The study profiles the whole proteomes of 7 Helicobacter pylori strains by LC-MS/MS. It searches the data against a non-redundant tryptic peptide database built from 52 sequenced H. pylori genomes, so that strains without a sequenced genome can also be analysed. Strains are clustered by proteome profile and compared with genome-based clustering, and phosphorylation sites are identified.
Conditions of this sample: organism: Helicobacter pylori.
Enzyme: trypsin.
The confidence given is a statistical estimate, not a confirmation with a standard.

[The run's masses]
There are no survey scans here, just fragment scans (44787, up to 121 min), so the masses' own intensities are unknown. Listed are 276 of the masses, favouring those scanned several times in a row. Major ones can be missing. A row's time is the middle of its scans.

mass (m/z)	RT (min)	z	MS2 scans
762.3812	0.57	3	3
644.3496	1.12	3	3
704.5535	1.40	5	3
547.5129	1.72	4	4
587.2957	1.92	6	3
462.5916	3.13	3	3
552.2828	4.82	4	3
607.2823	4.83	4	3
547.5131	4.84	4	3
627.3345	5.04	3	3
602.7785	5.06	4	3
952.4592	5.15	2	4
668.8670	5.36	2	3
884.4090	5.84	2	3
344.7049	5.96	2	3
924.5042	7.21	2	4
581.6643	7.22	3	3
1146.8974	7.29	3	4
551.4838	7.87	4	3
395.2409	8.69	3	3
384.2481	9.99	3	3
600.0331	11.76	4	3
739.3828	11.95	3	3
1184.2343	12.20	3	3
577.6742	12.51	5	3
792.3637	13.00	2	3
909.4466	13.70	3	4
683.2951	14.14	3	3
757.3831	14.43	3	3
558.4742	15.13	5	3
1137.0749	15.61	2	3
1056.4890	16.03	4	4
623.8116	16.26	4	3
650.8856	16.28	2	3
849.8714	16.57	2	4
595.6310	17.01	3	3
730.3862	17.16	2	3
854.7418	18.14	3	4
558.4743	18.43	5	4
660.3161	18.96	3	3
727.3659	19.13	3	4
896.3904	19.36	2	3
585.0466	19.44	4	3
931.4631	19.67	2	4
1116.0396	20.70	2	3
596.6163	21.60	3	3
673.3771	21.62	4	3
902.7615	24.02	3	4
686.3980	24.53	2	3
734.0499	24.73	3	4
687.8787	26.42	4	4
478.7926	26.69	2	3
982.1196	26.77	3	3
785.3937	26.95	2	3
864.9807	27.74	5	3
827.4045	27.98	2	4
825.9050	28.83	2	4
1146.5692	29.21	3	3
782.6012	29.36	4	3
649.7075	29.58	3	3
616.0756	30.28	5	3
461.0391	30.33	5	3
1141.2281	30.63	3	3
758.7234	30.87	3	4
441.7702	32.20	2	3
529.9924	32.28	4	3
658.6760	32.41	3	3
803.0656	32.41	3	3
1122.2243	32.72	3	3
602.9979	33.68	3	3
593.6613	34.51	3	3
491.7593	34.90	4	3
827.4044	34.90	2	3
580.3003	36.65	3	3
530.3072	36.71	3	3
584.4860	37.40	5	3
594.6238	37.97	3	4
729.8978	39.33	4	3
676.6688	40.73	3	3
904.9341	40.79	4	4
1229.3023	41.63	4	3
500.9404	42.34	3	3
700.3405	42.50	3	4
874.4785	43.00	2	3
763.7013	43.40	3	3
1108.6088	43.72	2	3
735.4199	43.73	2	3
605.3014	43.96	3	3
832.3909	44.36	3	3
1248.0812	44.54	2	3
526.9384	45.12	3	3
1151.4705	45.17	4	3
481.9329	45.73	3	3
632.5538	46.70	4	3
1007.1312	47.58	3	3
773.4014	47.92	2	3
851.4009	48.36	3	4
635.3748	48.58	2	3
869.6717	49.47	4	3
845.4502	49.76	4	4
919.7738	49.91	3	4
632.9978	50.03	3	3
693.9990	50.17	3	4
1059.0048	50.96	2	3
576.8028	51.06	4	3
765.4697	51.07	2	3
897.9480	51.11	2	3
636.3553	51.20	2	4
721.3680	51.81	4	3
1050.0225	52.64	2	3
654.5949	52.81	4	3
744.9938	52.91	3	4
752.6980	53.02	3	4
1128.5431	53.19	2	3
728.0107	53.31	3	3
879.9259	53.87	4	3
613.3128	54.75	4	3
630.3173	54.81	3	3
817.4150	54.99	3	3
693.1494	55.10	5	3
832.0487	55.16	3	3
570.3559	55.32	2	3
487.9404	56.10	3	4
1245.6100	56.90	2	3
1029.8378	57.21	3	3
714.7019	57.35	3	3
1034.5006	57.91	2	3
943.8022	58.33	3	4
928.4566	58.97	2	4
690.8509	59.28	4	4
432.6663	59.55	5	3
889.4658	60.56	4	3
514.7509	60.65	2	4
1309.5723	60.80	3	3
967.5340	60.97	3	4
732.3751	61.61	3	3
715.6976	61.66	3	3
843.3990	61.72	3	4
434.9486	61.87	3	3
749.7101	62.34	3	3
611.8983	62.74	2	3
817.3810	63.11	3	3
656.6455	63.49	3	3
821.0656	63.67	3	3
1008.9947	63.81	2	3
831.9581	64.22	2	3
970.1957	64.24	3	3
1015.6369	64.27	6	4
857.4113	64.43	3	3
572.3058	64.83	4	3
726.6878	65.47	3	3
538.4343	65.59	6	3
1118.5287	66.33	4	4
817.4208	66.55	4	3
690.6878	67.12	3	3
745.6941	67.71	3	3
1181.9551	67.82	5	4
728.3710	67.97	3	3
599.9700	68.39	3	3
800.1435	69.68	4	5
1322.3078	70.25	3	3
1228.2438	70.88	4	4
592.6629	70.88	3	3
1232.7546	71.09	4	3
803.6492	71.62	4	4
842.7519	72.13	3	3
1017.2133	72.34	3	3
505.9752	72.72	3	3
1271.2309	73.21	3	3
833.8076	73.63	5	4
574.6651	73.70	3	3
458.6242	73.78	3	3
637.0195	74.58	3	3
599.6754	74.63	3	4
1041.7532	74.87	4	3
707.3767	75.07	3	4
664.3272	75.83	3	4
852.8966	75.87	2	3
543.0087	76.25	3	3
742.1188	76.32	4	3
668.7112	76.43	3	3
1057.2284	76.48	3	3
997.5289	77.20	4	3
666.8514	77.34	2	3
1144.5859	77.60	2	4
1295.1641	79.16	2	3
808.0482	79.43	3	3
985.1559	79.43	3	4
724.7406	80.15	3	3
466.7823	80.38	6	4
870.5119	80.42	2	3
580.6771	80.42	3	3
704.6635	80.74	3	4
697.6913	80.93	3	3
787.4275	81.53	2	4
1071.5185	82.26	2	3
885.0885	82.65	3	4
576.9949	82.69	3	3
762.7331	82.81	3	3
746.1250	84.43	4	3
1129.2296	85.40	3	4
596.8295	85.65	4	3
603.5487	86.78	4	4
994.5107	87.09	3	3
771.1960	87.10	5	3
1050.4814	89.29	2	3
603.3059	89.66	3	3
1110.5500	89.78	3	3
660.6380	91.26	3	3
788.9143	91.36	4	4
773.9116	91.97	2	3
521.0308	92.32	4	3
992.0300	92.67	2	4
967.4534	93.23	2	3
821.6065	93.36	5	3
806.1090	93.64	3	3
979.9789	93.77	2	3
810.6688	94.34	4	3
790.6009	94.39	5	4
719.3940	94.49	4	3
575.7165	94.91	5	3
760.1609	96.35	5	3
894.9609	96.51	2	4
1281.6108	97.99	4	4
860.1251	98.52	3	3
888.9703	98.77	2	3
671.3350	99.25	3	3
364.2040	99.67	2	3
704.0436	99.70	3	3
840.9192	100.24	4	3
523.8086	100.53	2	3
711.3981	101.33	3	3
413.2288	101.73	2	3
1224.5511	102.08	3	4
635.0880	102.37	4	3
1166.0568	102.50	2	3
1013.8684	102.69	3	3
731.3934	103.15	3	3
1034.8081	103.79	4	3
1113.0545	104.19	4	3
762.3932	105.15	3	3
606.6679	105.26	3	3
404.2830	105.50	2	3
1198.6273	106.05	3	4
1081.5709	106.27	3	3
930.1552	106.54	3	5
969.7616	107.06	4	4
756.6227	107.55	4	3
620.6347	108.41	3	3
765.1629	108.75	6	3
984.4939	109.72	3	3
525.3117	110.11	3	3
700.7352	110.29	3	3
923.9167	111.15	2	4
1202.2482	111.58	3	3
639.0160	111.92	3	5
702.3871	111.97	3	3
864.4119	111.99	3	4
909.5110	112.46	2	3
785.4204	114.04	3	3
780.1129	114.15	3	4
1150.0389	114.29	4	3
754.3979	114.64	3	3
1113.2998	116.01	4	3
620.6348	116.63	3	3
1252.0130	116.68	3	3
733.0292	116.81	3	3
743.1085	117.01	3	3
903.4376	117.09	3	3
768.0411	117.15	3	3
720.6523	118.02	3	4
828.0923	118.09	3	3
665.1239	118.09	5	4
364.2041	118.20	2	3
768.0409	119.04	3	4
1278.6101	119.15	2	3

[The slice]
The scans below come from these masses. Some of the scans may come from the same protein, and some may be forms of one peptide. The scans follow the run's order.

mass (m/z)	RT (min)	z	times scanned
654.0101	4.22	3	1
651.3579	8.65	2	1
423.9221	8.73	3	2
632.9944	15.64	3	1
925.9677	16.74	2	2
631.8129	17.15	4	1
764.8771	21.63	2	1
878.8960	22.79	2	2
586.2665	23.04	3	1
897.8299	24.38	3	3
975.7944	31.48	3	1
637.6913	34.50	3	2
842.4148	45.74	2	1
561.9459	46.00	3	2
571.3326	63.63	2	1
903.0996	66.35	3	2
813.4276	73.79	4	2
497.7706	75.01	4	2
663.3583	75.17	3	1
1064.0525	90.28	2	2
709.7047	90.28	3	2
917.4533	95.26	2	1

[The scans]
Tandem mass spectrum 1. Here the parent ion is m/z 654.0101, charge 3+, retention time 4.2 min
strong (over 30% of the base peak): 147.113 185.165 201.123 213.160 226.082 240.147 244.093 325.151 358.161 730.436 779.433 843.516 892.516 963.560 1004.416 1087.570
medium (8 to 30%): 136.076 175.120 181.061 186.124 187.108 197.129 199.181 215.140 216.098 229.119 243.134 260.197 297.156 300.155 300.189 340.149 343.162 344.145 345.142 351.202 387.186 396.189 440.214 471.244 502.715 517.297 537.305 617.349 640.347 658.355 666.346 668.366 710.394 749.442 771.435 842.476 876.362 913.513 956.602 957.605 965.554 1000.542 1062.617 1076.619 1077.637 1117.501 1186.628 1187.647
Peptide: VSHGHNEDQILLDELLK (high)
Protein: a variant or close relative of D-lactate dehydrogenase (cytochrome) (HK440_06790, A0AAE7ATE6)
Assignments: y_1 (147.113); b_2 (187.108); y_2 (260.197); b_9²⁺ (502.715); y_5 (617.349); y_6 (730.436); y_7 (843.516); b_8 (876.362); y_8 (956.602); b_9 (1004.416); b_10 (1117.501)

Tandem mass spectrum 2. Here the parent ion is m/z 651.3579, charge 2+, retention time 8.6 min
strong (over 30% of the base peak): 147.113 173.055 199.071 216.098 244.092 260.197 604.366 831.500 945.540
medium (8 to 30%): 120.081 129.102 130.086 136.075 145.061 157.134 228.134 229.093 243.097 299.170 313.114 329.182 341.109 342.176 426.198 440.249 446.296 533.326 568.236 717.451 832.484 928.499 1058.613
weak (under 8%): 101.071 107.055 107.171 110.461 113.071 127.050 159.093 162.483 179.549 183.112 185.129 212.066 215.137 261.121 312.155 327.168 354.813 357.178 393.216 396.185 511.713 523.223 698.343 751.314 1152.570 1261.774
Peptide: N(deam)GALNNIASSVLK (high)
Protein: 2,3-bisphosphoglycerate-independent phosphoglycerate mutase (gpmI, A0AAE7PIL9)
Assignments: y_1-H2O (129.102); y_1-NH3 (130.086); a_2 (145.061); y_1 (147.113); internal-AL-CO (157.134); b_2 (173.055); internal-AL (185.129); a_3 (216.098); internal-LN (228.134); internal-NN (229.093); b_3 (244.092); y_2 (260.197); internal-ALN (299.170); a_4 (329.182); internal-LNN (342.176); b_4 (357.178); y_4 (446.296); y_5 (533.326); b_6-NH3 (568.236); y_6 (604.366); b_7 (698.343); y_7 (717.451); y_8 (831.500); y_9-NH3 (928.499); y_9 (945.540); y_10 (1058.613)

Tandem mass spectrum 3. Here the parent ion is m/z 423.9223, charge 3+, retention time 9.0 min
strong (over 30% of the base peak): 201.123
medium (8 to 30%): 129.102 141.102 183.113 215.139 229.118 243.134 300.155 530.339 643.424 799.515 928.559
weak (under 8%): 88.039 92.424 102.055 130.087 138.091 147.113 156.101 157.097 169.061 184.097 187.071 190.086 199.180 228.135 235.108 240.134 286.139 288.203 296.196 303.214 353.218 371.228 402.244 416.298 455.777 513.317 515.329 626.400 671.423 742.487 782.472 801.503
Peptide: DLIEGVLNLRK (high)
Protein: D-lactate dehydrogenase (cytochrome) (HK440_06790, A0AAE7ATE6)
Assignments: a_1 (88.039); Imm-E (102.055); y_1-H2O (129.102); y_1-NH3 (130.087); y_1 (147.113); internal-GV (157.097); internal-EG-H2O (169.061); internal-EG (187.071); a_2 (201.123); internal-IE-CO (215.139); internal-LN (228.135); b_2 (229.118); internal-IE (243.134); internal-EGV (286.139); internal-IEG (300.155); y_2 (303.214); y_3 (416.298); y_8-H2O²⁺ (455.777); y_4-NH3 (513.317); y_4 (530.339); y_5-NH3 (626.400); y_5 (643.424); y_6 (742.487); y_7 (799.515); y_8 (928.559)

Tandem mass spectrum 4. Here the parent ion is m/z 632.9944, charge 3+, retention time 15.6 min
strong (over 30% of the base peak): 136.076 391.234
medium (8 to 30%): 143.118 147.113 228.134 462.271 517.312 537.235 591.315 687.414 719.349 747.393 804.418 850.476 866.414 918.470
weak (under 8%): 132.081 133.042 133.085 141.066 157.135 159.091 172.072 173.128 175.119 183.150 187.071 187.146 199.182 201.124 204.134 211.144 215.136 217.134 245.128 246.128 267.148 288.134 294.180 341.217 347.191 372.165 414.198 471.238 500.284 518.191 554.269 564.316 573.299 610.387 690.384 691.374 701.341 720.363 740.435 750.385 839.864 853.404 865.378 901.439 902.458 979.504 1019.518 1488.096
Peptide: YAHVTFFINGGVEAPFK (high)
Protein: 2,3-bisphosphoglycerate-independent phosphoglycerate mutase (gpmI, A0AAE7PIL9)
Assignments: Imm-Y (136.076); y_1 (147.113); internal-NG (172.072); internal-VT-CO (173.128); internal-VT (201.124); internal-PF-CO (217.134); internal-IN (228.134); internal-PF (245.128); y_2 (294.180); b_3 (372.165); y_3 (391.234); y_4 (462.271); b_4 (471.238); b_5-H2O (554.269); y_5-H2O (573.299); y_5 (591.315); y_6 (690.384); b_6-H2O (701.341); b_6 (719.349); b_6 isotope (720.363); y_7 (747.393); y_8 (804.418); b_7 (866.414); y_9-NH3 (901.439); y_9 (918.470); b_8 (979.504)

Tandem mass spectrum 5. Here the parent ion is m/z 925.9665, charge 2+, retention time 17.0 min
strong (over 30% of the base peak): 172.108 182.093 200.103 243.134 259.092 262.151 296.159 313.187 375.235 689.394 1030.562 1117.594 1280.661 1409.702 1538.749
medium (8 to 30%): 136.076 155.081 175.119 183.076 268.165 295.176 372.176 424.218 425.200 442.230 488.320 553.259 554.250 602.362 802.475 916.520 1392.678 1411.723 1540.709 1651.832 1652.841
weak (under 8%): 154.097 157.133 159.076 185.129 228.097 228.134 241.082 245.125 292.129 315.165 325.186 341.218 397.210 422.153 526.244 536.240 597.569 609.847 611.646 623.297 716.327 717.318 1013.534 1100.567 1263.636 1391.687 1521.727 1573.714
Peptide: QAIEEYSNNISNLLSR (high)
Protein: Cag pathogenicity island protein 16 (cag16, A0A2Z5W4S3)
Assignments: Imm-Y (136.076); internal-AI-CO (157.133); a_2 (172.108); y_1 (175.119); b_2-H2O (182.093); b_2-NH3 (183.076); internal-AI (185.129); b_2 (200.103); internal-NI (228.134); internal-EE-H2O (241.082); internal-IE (243.134); y_2-NH3 (245.125); internal-EE (259.092); y_2 (262.151); b_3-H2O (295.176); b_3-NH3 (296.159); b_3 (313.187); internal-NIS (315.165); internal-NLL (341.218); internal-IEE (372.176); y_3 (375.235); internal-EEY (422.153); b_4-H2O (424.218); b_4-NH3 (425.200); b_4 (442.230); y_4 (488.320); b_5-H2O (553.259); b_5-NH3 (554.250); y_5 (602.362); y_6 (689.394); b_6-H2O (716.327); b_6-H2O isotope (717.318); y_7 (802.475); y_8 (916.520); y_9-NH3 (1013.534); y_9 (1030.562); y_10-NH3 (1100.567); y_10 (1117.594); y_11-NH3 (1263.636); y_11 (1280.661); y_12-H2O (1391.687); y_12-NH3 (1392.678); y_12 (1409.702); y_13-NH3 (1521.727); y_13 (1538.749); y_14 (1651.832); y_14 isotope (1652.841)

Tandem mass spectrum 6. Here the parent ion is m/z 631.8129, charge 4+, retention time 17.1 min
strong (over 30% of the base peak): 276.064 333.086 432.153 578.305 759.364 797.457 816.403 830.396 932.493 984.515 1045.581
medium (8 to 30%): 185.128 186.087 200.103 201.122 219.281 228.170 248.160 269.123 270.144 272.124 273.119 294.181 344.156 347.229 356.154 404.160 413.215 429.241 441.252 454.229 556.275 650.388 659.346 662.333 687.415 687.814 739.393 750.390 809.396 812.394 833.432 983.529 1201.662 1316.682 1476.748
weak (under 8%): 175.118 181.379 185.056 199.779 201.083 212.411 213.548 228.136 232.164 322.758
Peptide: AAGSSLSGQAIC(cam)DGVLVM(cam)ATHFFK (very low)
Protein: D-lactate dehydrogenase (cytochrome) (HK440_06790, A0AAE7ATE6), if the peptide is right
Assignments: b_3 (200.103); b_4-H2O (269.123); internal-DGV (272.124); internal-SGQ (273.119); y_2 (294.181); internal-C(cam)DG (333.086); internal-SGQA (344.156); b_5-H2O (356.154); internal-C(cam)DGV (432.153); y_3 (441.252); b_7-H2O (556.275); y_4 (578.305); y_5-NH3 (662.333); y_6 (750.390); b_9 (759.364); b_10-H2O (812.394); b_10 (830.396)

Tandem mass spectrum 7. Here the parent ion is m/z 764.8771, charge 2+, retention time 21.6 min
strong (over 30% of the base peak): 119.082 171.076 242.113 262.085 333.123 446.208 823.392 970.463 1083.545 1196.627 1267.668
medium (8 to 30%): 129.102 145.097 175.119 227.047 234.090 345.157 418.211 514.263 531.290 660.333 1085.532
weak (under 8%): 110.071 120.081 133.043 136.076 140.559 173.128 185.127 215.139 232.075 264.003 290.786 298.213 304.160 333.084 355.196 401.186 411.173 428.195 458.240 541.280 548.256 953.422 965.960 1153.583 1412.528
Peptide: TC(cam)ALLFYENLER (high)
Protein: D-lactate dehydrogenase (cytochrome) (HK440_06790, A0AAE7ATE6)
Assignments: Imm-F (120.081); Imm-C(cam) (133.043); Imm-Y (136.076); y_1 (175.119); internal-AL (185.127); internal-C(cam)A (232.075); a_2 (234.090); b_2 (262.085); internal-ALL (298.213); y_2 (304.160); b_3 (333.123); internal-C(cam)AL (345.157); a_4 (418.211); b_4-H2O (428.195); b_4 (446.208); internal-C(cam)ALL (458.240); y_4-NH3 (514.263); y_4 (531.290); b_5-H2O (541.280); y_5 (660.333); y_6 (823.392); y_7 (970.463); y_8 (1083.545); y_9 (1196.627); y_10 (1267.668)

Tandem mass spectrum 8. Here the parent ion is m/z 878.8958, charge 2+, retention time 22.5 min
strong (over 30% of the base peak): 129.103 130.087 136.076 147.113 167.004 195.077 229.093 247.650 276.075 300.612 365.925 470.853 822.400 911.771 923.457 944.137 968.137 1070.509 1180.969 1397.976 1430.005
Peptide: NPSDC(cam)LFENDASLFK (low)
Protein: TonB-dependent receptor (BIZ48_06480, A0A1Q9JC68), if the peptide is right
Assignments: y_1-H2O (129.103); y_1-NH3 (130.087); y_1 (147.113); b_2-NH3 (195.077); y_8 (923.457); y_9 (1070.509)

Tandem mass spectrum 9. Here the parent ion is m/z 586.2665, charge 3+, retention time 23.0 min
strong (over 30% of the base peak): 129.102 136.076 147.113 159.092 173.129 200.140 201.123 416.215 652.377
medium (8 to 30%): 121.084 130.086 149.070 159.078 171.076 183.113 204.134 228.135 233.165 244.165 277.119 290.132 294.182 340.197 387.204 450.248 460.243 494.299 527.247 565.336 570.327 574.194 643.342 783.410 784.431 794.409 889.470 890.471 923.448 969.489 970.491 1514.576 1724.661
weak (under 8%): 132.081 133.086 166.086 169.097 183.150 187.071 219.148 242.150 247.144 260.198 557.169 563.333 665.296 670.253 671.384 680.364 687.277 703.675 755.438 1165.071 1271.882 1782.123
Peptide: NPSDC(cam)LFENDASLFK (high)
Protein: TonB-dependent receptor (BIZ48_06480, A0A1Q9JC68)
Assignments: y_1-H2O (129.102); y_1-NH3 (130.086); y_1 (147.113); y_3²⁺ (204.134); y_2 (294.182); y_4 (494.299); y_9-NH3²⁺ (527.247); b_5-NH3 (557.169); y_5 (565.336); b_5 (574.194); b_6-NH3 (670.253); y_6 (680.364); b_6 (687.277); y_7 (794.409); y_8 (923.448)

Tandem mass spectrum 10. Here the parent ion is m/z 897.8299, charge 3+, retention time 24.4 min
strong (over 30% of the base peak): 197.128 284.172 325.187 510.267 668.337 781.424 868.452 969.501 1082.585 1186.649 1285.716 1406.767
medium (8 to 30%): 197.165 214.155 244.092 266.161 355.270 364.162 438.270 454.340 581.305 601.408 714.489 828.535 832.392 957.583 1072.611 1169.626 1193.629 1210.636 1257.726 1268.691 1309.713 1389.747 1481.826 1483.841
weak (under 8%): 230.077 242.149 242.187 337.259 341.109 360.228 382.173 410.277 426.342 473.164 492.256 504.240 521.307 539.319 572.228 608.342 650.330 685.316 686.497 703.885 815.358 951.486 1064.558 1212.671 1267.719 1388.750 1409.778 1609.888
Peptide: KLIVFLNENNVPVQLTSISAPEHK at M+1 (fairly high)
Protein: Bacterial non-heme ferritin (ftnA, P52093)
Assignments: internal-VP (197.128); internal-QL-CO (214.155); internal-QL (242.149); b_2 (242.187); internal-NE (244.092); y_2-H2O (266.161); y_2 (284.172); internal-PVQ (325.187); b_3-H2O (337.259); b_3 (355.270); internal-IVF (360.228); internal-PEH (364.162); a_4 (426.342); internal-PVQL (438.270); b_4 (454.340); y_4-H2O (492.256); internal-FLNE (504.240); y_4 (510.267); internal-PVQLT (539.319); y_5 (581.305); b_5 (601.408); y_6-H2O (650.330); y_6 (668.337); a_6 (686.497); y_13²⁺ (703.885); b_6 (714.489); y_7 (781.424); b_7 (828.535); y_8 (868.452); y_9-H2O (951.486); b_8 (957.583); y_9 (969.501); y_10 (1082.585); y_11 (1210.636); y_12 (1309.713); y_13-H2O (1388.750); y_13-NH3 (1389.747); y_13 (1406.767)

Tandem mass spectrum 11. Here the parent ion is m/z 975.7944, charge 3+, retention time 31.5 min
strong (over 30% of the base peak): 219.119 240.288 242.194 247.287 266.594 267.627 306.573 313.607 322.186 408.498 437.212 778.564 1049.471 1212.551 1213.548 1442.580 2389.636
Peptide: NLKPEIGQNVEFNTEYSSQYFDFR (low)
Protein: TonB-dependent receptor (BIZ48_06480, A0A1Q9JC68), if the peptide is right
Assignments: y_3²⁺ (219.119); y_2 (322.186); y_3 (437.212); y_8 (1049.471); y_9 (1212.551); y_9 isotope (1213.548); y_11 (1442.580)

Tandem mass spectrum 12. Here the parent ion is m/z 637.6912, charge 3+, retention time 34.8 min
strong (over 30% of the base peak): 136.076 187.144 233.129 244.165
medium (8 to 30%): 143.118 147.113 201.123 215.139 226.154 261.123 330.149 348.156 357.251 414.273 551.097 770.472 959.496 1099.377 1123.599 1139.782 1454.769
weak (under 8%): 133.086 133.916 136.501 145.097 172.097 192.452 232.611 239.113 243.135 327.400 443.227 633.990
Peptide: TLPYSLIDTHGLSVGLPK (fairly high)
Protein: 2,3-bisphosphoglycerate-independent phosphoglycerate mutase (gpmI, A0AAE7PIL9)
Assignments: Imm-Y (136.076); y_1 (147.113); a_2 (187.144); internal-SL (201.123); b_2 (215.139); y_2-H2O (226.154); internal-PY-CO (233.129); internal-TH (239.113); y_2 (244.165); internal-PY (261.123); internal-PYS-H2O (330.149); internal-PYS (348.156); y_3 (357.251); y_4 (414.273); y_8 (770.472); y_11 (1123.599)

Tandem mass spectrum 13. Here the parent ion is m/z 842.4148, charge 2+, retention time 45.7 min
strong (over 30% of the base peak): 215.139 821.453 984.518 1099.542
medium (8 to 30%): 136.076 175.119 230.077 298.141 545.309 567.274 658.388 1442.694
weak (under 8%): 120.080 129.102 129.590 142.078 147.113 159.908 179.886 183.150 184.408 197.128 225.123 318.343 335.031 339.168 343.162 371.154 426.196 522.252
Peptide: ELDNIDYYLQLER (high)
Protein: Cag pathogenicity island protein 16 (cag16, A0A2Z5W4S3)
Assignments: Imm-Y (136.076); y_1 (175.119); a_2 (215.139); b_2-H2O (225.123); internal-DN (230.077); internal-LDN (343.162); y_4 (545.309); b_5-H2O (567.274); y_5 (658.388); y_6 (821.453); y_7 (984.518); y_8 (1099.542)

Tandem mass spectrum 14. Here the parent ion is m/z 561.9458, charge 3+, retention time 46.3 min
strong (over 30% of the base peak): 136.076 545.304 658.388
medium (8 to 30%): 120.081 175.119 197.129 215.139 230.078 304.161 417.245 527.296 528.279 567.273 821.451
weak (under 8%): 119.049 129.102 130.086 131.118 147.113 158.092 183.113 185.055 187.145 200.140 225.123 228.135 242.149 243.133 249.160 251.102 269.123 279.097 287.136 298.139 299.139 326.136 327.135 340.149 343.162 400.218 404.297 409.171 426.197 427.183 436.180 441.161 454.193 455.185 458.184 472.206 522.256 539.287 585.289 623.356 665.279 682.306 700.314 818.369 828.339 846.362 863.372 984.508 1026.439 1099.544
The same neutral mass as scan 13, in a different charge state. Recurring here: that scan's y_1, y_4, y_5, y_6, y_7 and y_8.
Peptide: ELDNIDYYLQLER (high)
Protein: Cag pathogenicity island protein 16 (cag16, A0A2Z5W4S3)
Assignments: Imm-Y (136.076); y_1-NH3 (158.092); y_1 (175.119); internal-NI-CO (200.140); a_2 (215.139); b_2-H2O (225.123); internal-NI (228.135); internal-DN (230.078); internal-LQ (242.149); b_2 (243.133); internal-DY-CO (251.102); internal-DY (279.097); y_2-NH3 (287.136); internal-YY-CO (299.139); y_2 (304.161); internal-YY (327.135); b_3-H2O (340.149); internal-LDN (343.162); y_3-NH3 (400.218); y_3 (417.245); b_4-H2O (454.193); internal-DNID (458.184); b_4 (472.206); y_4-H2O (527.296); y_4-NH3 (528.279); y_4 (545.304); b_5-H2O (567.273); b_5 (585.289); y_5 (658.388); b_6-H2O (682.306); b_6 (700.314); y_6 (821.451); b_7 (863.372); y_7 (984.508); b_8 (1026.439); y_8 (1099.544)

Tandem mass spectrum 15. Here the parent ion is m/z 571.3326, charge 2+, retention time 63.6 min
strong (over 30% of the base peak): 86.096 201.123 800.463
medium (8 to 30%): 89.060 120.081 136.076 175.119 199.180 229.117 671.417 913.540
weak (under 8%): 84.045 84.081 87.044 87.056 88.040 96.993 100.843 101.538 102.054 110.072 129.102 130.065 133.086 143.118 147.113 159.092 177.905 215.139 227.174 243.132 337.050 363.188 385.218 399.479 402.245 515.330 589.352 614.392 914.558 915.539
Relative to scan 3, this peptide measures about 128.09 Da lighter. The peaks in common include scan 3's b_2. Moved by the same mass: scan 3's y_2 to 175.119 (y_1 here), y_4 to 402.245 (y_3 here), y_5 to 515.330 (y_4 here), y_6 to 614.392 (y_5 here), y_7 to 671.417 (y_6 here).
Peptide: DLIEGVLNLR (high)
Protein: D-lactate dehydrogenase (cytochrome) (HK440_06790, A0AAE7ATE6)
Assignments: Imm-E-H2O (84.045); Imm-L/I (86.096); Imm-N (87.056); a_1 (88.040); Imm-E (102.054); y_1 (175.119); internal-LI-CO (199.180); a_2 (201.123); internal-IE-CO (215.139); internal-LI (227.174); b_2 (229.117); internal-IE (243.132); y_3-NH3 (385.218); y_3 (402.245); y_4 (515.330); y_5 (614.392); y_6 (671.417); y_7 (800.463); y_8 (913.540); y_8 isotope (914.558)

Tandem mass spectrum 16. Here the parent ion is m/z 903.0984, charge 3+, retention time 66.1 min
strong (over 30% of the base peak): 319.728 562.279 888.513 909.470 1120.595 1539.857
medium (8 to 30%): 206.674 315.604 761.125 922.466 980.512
Peptide: FAQFHGSFLTDSGGFQAFSLSDNVK (low)
Protein: Queuine tRNA-ribosyltransferase (tgt, A0AAE7AMZ3), if the peptide is right
Assignments: y_5 (562.279); y_8 (909.470); y_9 (980.512)

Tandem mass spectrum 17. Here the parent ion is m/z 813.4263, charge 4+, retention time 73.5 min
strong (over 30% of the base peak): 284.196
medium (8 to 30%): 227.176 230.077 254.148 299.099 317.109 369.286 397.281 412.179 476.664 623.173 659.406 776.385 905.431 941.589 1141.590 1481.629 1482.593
Peptide: DNSIIFGHALSGNLHFVVTPILENETERK (low)
Protein: D-lactate dehydrogenase (cytochrome) (HK440_06790, A0AAE7ATE6), if the peptide is right
Assignments: b_2 (230.077); b_3-H2O (299.099); b_3 (317.109); b_4-H2O (412.179); y_6 (776.385); y_7 (905.431)

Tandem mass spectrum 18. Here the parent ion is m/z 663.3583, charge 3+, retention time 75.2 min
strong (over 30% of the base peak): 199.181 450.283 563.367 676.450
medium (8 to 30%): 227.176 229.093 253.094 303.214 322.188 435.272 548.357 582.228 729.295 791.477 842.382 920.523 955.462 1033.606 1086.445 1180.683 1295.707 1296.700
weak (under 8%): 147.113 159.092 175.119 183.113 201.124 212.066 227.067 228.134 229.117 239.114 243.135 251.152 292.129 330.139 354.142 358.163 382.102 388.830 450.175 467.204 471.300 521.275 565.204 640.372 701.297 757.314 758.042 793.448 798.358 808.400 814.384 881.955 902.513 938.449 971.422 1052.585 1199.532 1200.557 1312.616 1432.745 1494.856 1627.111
Peptide: LLNNTHDFLEDLIFRK (high)
Protein: Cag pathogenicity island protein 16 (cag16, A0A2Z5W4S3)
Assignments: y_1 (147.113); a_2 (199.181); internal-DL-CO (201.124); b_2 (227.176); internal-LN (228.134); internal-NN (229.093); internal-DL (229.117); internal-TH (239.114); internal-LE (243.135); internal-HD (253.094); y_2 (303.214); internal-NNT (330.139); internal-THD (354.142); internal-LED (358.163); y_3 (450.283); internal-NNTH (467.204); y_4 (563.367); y_5 (676.450); y_6 (791.477); b_7 (808.400); y_7-H2O (902.513); y_7 (920.523); b_8 (955.462); y_8 (1033.606); y_9 (1180.683); y_10 (1295.707); y_10 isotope (1296.700); b_11 (1312.616)

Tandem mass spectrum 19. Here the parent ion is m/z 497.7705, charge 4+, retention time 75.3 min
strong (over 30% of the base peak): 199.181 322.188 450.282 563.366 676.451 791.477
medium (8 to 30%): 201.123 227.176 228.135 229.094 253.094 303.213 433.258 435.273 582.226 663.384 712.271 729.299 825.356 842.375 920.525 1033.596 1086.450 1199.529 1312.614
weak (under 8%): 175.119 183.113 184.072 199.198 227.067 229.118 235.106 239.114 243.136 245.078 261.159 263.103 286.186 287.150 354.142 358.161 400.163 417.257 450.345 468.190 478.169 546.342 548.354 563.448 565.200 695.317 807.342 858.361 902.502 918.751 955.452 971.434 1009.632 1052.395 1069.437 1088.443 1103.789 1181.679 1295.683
Same neutral mass as scan 18, at another charge and at about the same time. Recurring here: that scan's b_11, y_2, y_3, y_4, y_5, y_6, y_7 and y_8.
Peptide: LLNNTHDFLEDLIFRK (high)
Protein: Cag pathogenicity island protein 16 (cag16, A0A2Z5W4S3)
Assignments: a_2 (199.181); internal-DL-CO (201.123); internal-ED-H2O (227.067); b_2 (227.176); internal-LN (228.135); internal-NN (229.094); internal-DL (229.118); internal-DF-CO (235.106); internal-TH (239.114); internal-LE (243.136); internal-ED (245.078); internal-HD (253.094); internal-FL (261.159); internal-DF (263.103); y_2-NH3 (286.186); y_2 (303.213); internal-THD (354.142); internal-LED (358.161); internal-HDF (400.163); internal-IFR (417.257); y_3-NH3 (433.258); y_3 (450.282); internal-NTHD (468.190); y_4-NH3 (546.342); y_4 (563.366); y_5 (676.451); y_6 (791.477); y_7-H2O (902.502); y_7 (920.525); y_8 (1033.596); b_11 (1312.614)

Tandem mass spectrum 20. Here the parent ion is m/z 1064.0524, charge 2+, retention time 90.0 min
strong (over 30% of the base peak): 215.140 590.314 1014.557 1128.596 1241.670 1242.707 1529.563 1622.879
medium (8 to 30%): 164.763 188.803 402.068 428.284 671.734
Peptide: ELFDPNGILNPDVIITNDK (low); else ELFDPNGLLNPDVIITNDK (low)
The I/L forms fit the peaks equally well.
Protein: D-lactate dehydrogenase (cytochrome) (HK440_06790, A0AAE7ATE6)
Assignments (top candidate): a_2 (215.140); y_5 (590.314); y_9 (1014.557); y_10 (1128.596); y_11 (1241.670); y_15 (1622.879)

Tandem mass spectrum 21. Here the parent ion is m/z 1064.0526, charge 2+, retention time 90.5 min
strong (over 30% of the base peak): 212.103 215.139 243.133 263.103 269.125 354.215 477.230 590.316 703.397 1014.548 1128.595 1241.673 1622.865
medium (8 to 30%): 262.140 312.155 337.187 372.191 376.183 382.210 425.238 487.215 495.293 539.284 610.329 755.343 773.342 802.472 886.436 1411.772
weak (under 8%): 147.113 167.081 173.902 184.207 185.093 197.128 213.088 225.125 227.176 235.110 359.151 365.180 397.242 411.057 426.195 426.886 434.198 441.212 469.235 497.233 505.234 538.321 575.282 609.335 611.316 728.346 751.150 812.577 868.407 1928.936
Peptide: ELFDPNGILNPDVIITNDK (low); else ELFDPNGLLNPDVIITNDK (low)
The I/L forms fit the peaks equally well.
Protein: D-lactate dehydrogenase (cytochrome) (HK440_06790, A0AAE7ATE6)
Assignments (top candidate): y_1 (147.113); internal-DP-CO (185.093); internal-PN (212.103); internal-DP (213.088); a_2 (215.139); b_2-H2O (225.125); internal-IL (227.176); internal-FD-CO (235.110); b_2 (243.133); y_2 (262.140); internal-FD (263.103); internal-PNG (269.125); internal-PDV (312.155); y_3-NH3 (359.151); b_3-H2O (372.191); y_3 (376.183); internal-PNGI (382.210); internal-PDVI (425.238); internal-NPDV (426.195); y_4 (477.230); b_4-H2O (487.215); internal-PNGIL (495.293); b_4 (505.234); internal-PDVII (538.321); y_5 (590.316); internal-PNGILN (609.335); y_6 (703.397); b_7-H2O (755.343); b_7 (773.342); y_7 (802.472); b_8-H2O (868.407); b_8 (886.436); y_9 (1014.548); y_10 (1128.595); y_11 (1241.673); y_13 (1411.772); y_15 (1622.865)

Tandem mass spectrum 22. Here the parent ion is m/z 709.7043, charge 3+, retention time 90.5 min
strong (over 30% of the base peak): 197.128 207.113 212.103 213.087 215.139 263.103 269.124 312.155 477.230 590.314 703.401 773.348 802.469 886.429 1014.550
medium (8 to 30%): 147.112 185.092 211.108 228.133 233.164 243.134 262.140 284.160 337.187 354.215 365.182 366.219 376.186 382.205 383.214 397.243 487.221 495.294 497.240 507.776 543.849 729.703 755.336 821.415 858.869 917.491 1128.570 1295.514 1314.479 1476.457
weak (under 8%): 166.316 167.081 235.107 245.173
Peptide: ELFDPNGILNPDVIITNDK (low); else ELFDPNGLLNPDVIITNDK (low)
The I/L forms fit the peaks equally well.
Protein: D-lactate dehydrogenase (cytochrome) (HK440_06790, A0AAE7ATE6)
Assignments (top candidate): y_1 (147.112); internal-DP-CO (185.092); internal-PN (212.103); internal-DP (213.087); a_2 (215.139); internal-LN (228.133); internal-FD-CO (235.107); b_2 (243.134); y_2 (262.140); internal-FD (263.103); internal-PNG (269.124); internal-PDV (312.155); y_3 (376.186); internal-PNGI (382.205); internal-PNGI isotope (383.214); y_4 (477.230); b_4-H2O (487.221); internal-PNGIL (495.294); y_9²⁺ (507.776); y_5 (590.314); y_6 (703.401); b_7-H2O (755.336); b_7 (773.348); y_7 (802.469); b_8 (886.429); y_8 (917.491); y_9 (1014.550)

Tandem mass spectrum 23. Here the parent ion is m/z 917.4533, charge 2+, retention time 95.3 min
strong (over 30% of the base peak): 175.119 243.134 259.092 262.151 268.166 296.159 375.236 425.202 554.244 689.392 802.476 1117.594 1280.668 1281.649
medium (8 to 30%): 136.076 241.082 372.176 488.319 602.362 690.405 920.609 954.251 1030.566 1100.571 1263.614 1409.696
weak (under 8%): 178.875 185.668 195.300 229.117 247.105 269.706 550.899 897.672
Relative to scan 5, the neutral mass is about 17.03 Da lighter. The peaks in common include that scan's y_4, y_5, y_6, y_7, y_9, y_10, y_11 and y_12. Shifted by that mass: that scan's b_3 to 296.159, b_4 to 425.202.
Peptide: (pyro)-QAIEEYSNNISNLLSR (high)
Protein: Cag pathogenicity island protein 16 (cag16, A0A2Z5W4S3)
Assignments: Imm-Y (136.076); y_1 (175.119); internal-EE-H2O (241.082); internal-IE (243.134); internal-EE (259.092); y_2 (262.151); a_3 (268.166); b_3 (296.159); internal-IEE (372.176); y_3 (375.236); b_4 (425.202); y_4 (488.319); b_5 (554.244); y_5 (602.362); y_6 (689.392); y_6 isotope (690.405); y_7 (802.476); y_9 (1030.566); y_10-NH3 (1100.571); y_10 (1117.594); y_11-NH3 (1263.614); y_11 (1280.668); y_12 (1409.696)

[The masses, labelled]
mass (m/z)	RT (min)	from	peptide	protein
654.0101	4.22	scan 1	VSHGHNEDQILLDELLK	a variant or close relative of D-lactate dehydrogenase (cytochrome) (A0AAE7ATE6)
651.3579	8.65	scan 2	N(deam)GALNNIASSVLK	gpmI
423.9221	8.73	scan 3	DLIEGVLNLRK	D-lactate dehydrogenase (cytochrome) (A0AAE7ATE6)
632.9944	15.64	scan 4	YAHVTFFINGGVEAPFK	gpmI
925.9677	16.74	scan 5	QAIEEYSNNISNLLSR	cag16
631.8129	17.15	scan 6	AAGSSLSGQAIC(cam)DGVLVM(cam)ATHFFK (only a guess)	D-lactate dehydrogenase (cytochrome) (A0AAE7ATE6), if the peptide is right
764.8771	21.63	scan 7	TC(cam)ALLFYENLER	D-lactate dehydrogenase (cytochrome) (A0AAE7ATE6)
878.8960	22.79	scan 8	NPSDC(cam)LFENDASLFK (uncertain)	TonB-dependent receptor (A0A1Q9JC68), if the peptide is right
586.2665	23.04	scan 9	NPSDC(cam)LFENDASLFK	TonB-dependent receptor (A0A1Q9JC68)
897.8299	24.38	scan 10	KLIVFLNENNVPVQLTSISAPEHK at M+1	ftnA
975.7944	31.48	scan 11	NLKPEIGQNVEFNTEYSSQYFDFR (uncertain)	TonB-dependent receptor (A0A1Q9JC68), if the peptide is right
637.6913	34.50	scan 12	TLPYSLIDTHGLSVGLPK	gpmI
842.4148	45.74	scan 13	ELDNIDYYLQLER	cag16
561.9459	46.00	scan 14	ELDNIDYYLQLER	cag16
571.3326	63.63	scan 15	DLIEGVLNLR	D-lactate dehydrogenase (cytochrome) (A0AAE7ATE6)
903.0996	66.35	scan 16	FAQFHGSFLTDSGGFQAFSLSDNVK (uncertain)	tgt, if the peptide is right
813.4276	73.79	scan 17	DNSIIFGHALSGNLHFVVTPILENETERK (uncertain)	D-lactate dehydrogenase (cytochrome) (A0AAE7ATE6), if the peptide is right
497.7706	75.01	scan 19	LLNNTHDFLEDLIFRK	cag16
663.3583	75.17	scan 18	LLNNTHDFLEDLIFRK	cag16
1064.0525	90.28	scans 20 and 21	ELFDPNGILNPDVIITNDK (I or L uncertain)	D-lactate dehydrogenase (cytochrome) (A0AAE7ATE6)
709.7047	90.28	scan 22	ELFDPNGILNPDVIITNDK (I or L uncertain)	D-lactate dehydrogenase (cytochrome) (A0AAE7ATE6)
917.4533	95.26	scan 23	(pyro)-QAIEEYSNNISNLLSR	cag16

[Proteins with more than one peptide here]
- Scans 1, 3, 7, 15, 20, 21 and 22: 5 peptides of D-lactate dehydrogenase (cytochrome) (HK440_06790, A0AAE7ATE6) or of its close relatives. Scans 6 and 17 may belong here too.
- Scans 2, 4 and 12: 3 peptides of 2,3-bisphosphoglycerate-independent phosphoglycerate mutase (gpmI, A0AAE7PIL9). These scans cover residues 38-55, 321-337 and 464-476 of its 491 residues.
- Scans 5, 13, 14, 18, 19 and 23: 3 peptides of Cag pathogenicity island protein 16 (cag16, A0A2Z5W4S3). These scans cover residues 50-65, 199-214 and 216-228 of its 376 residues.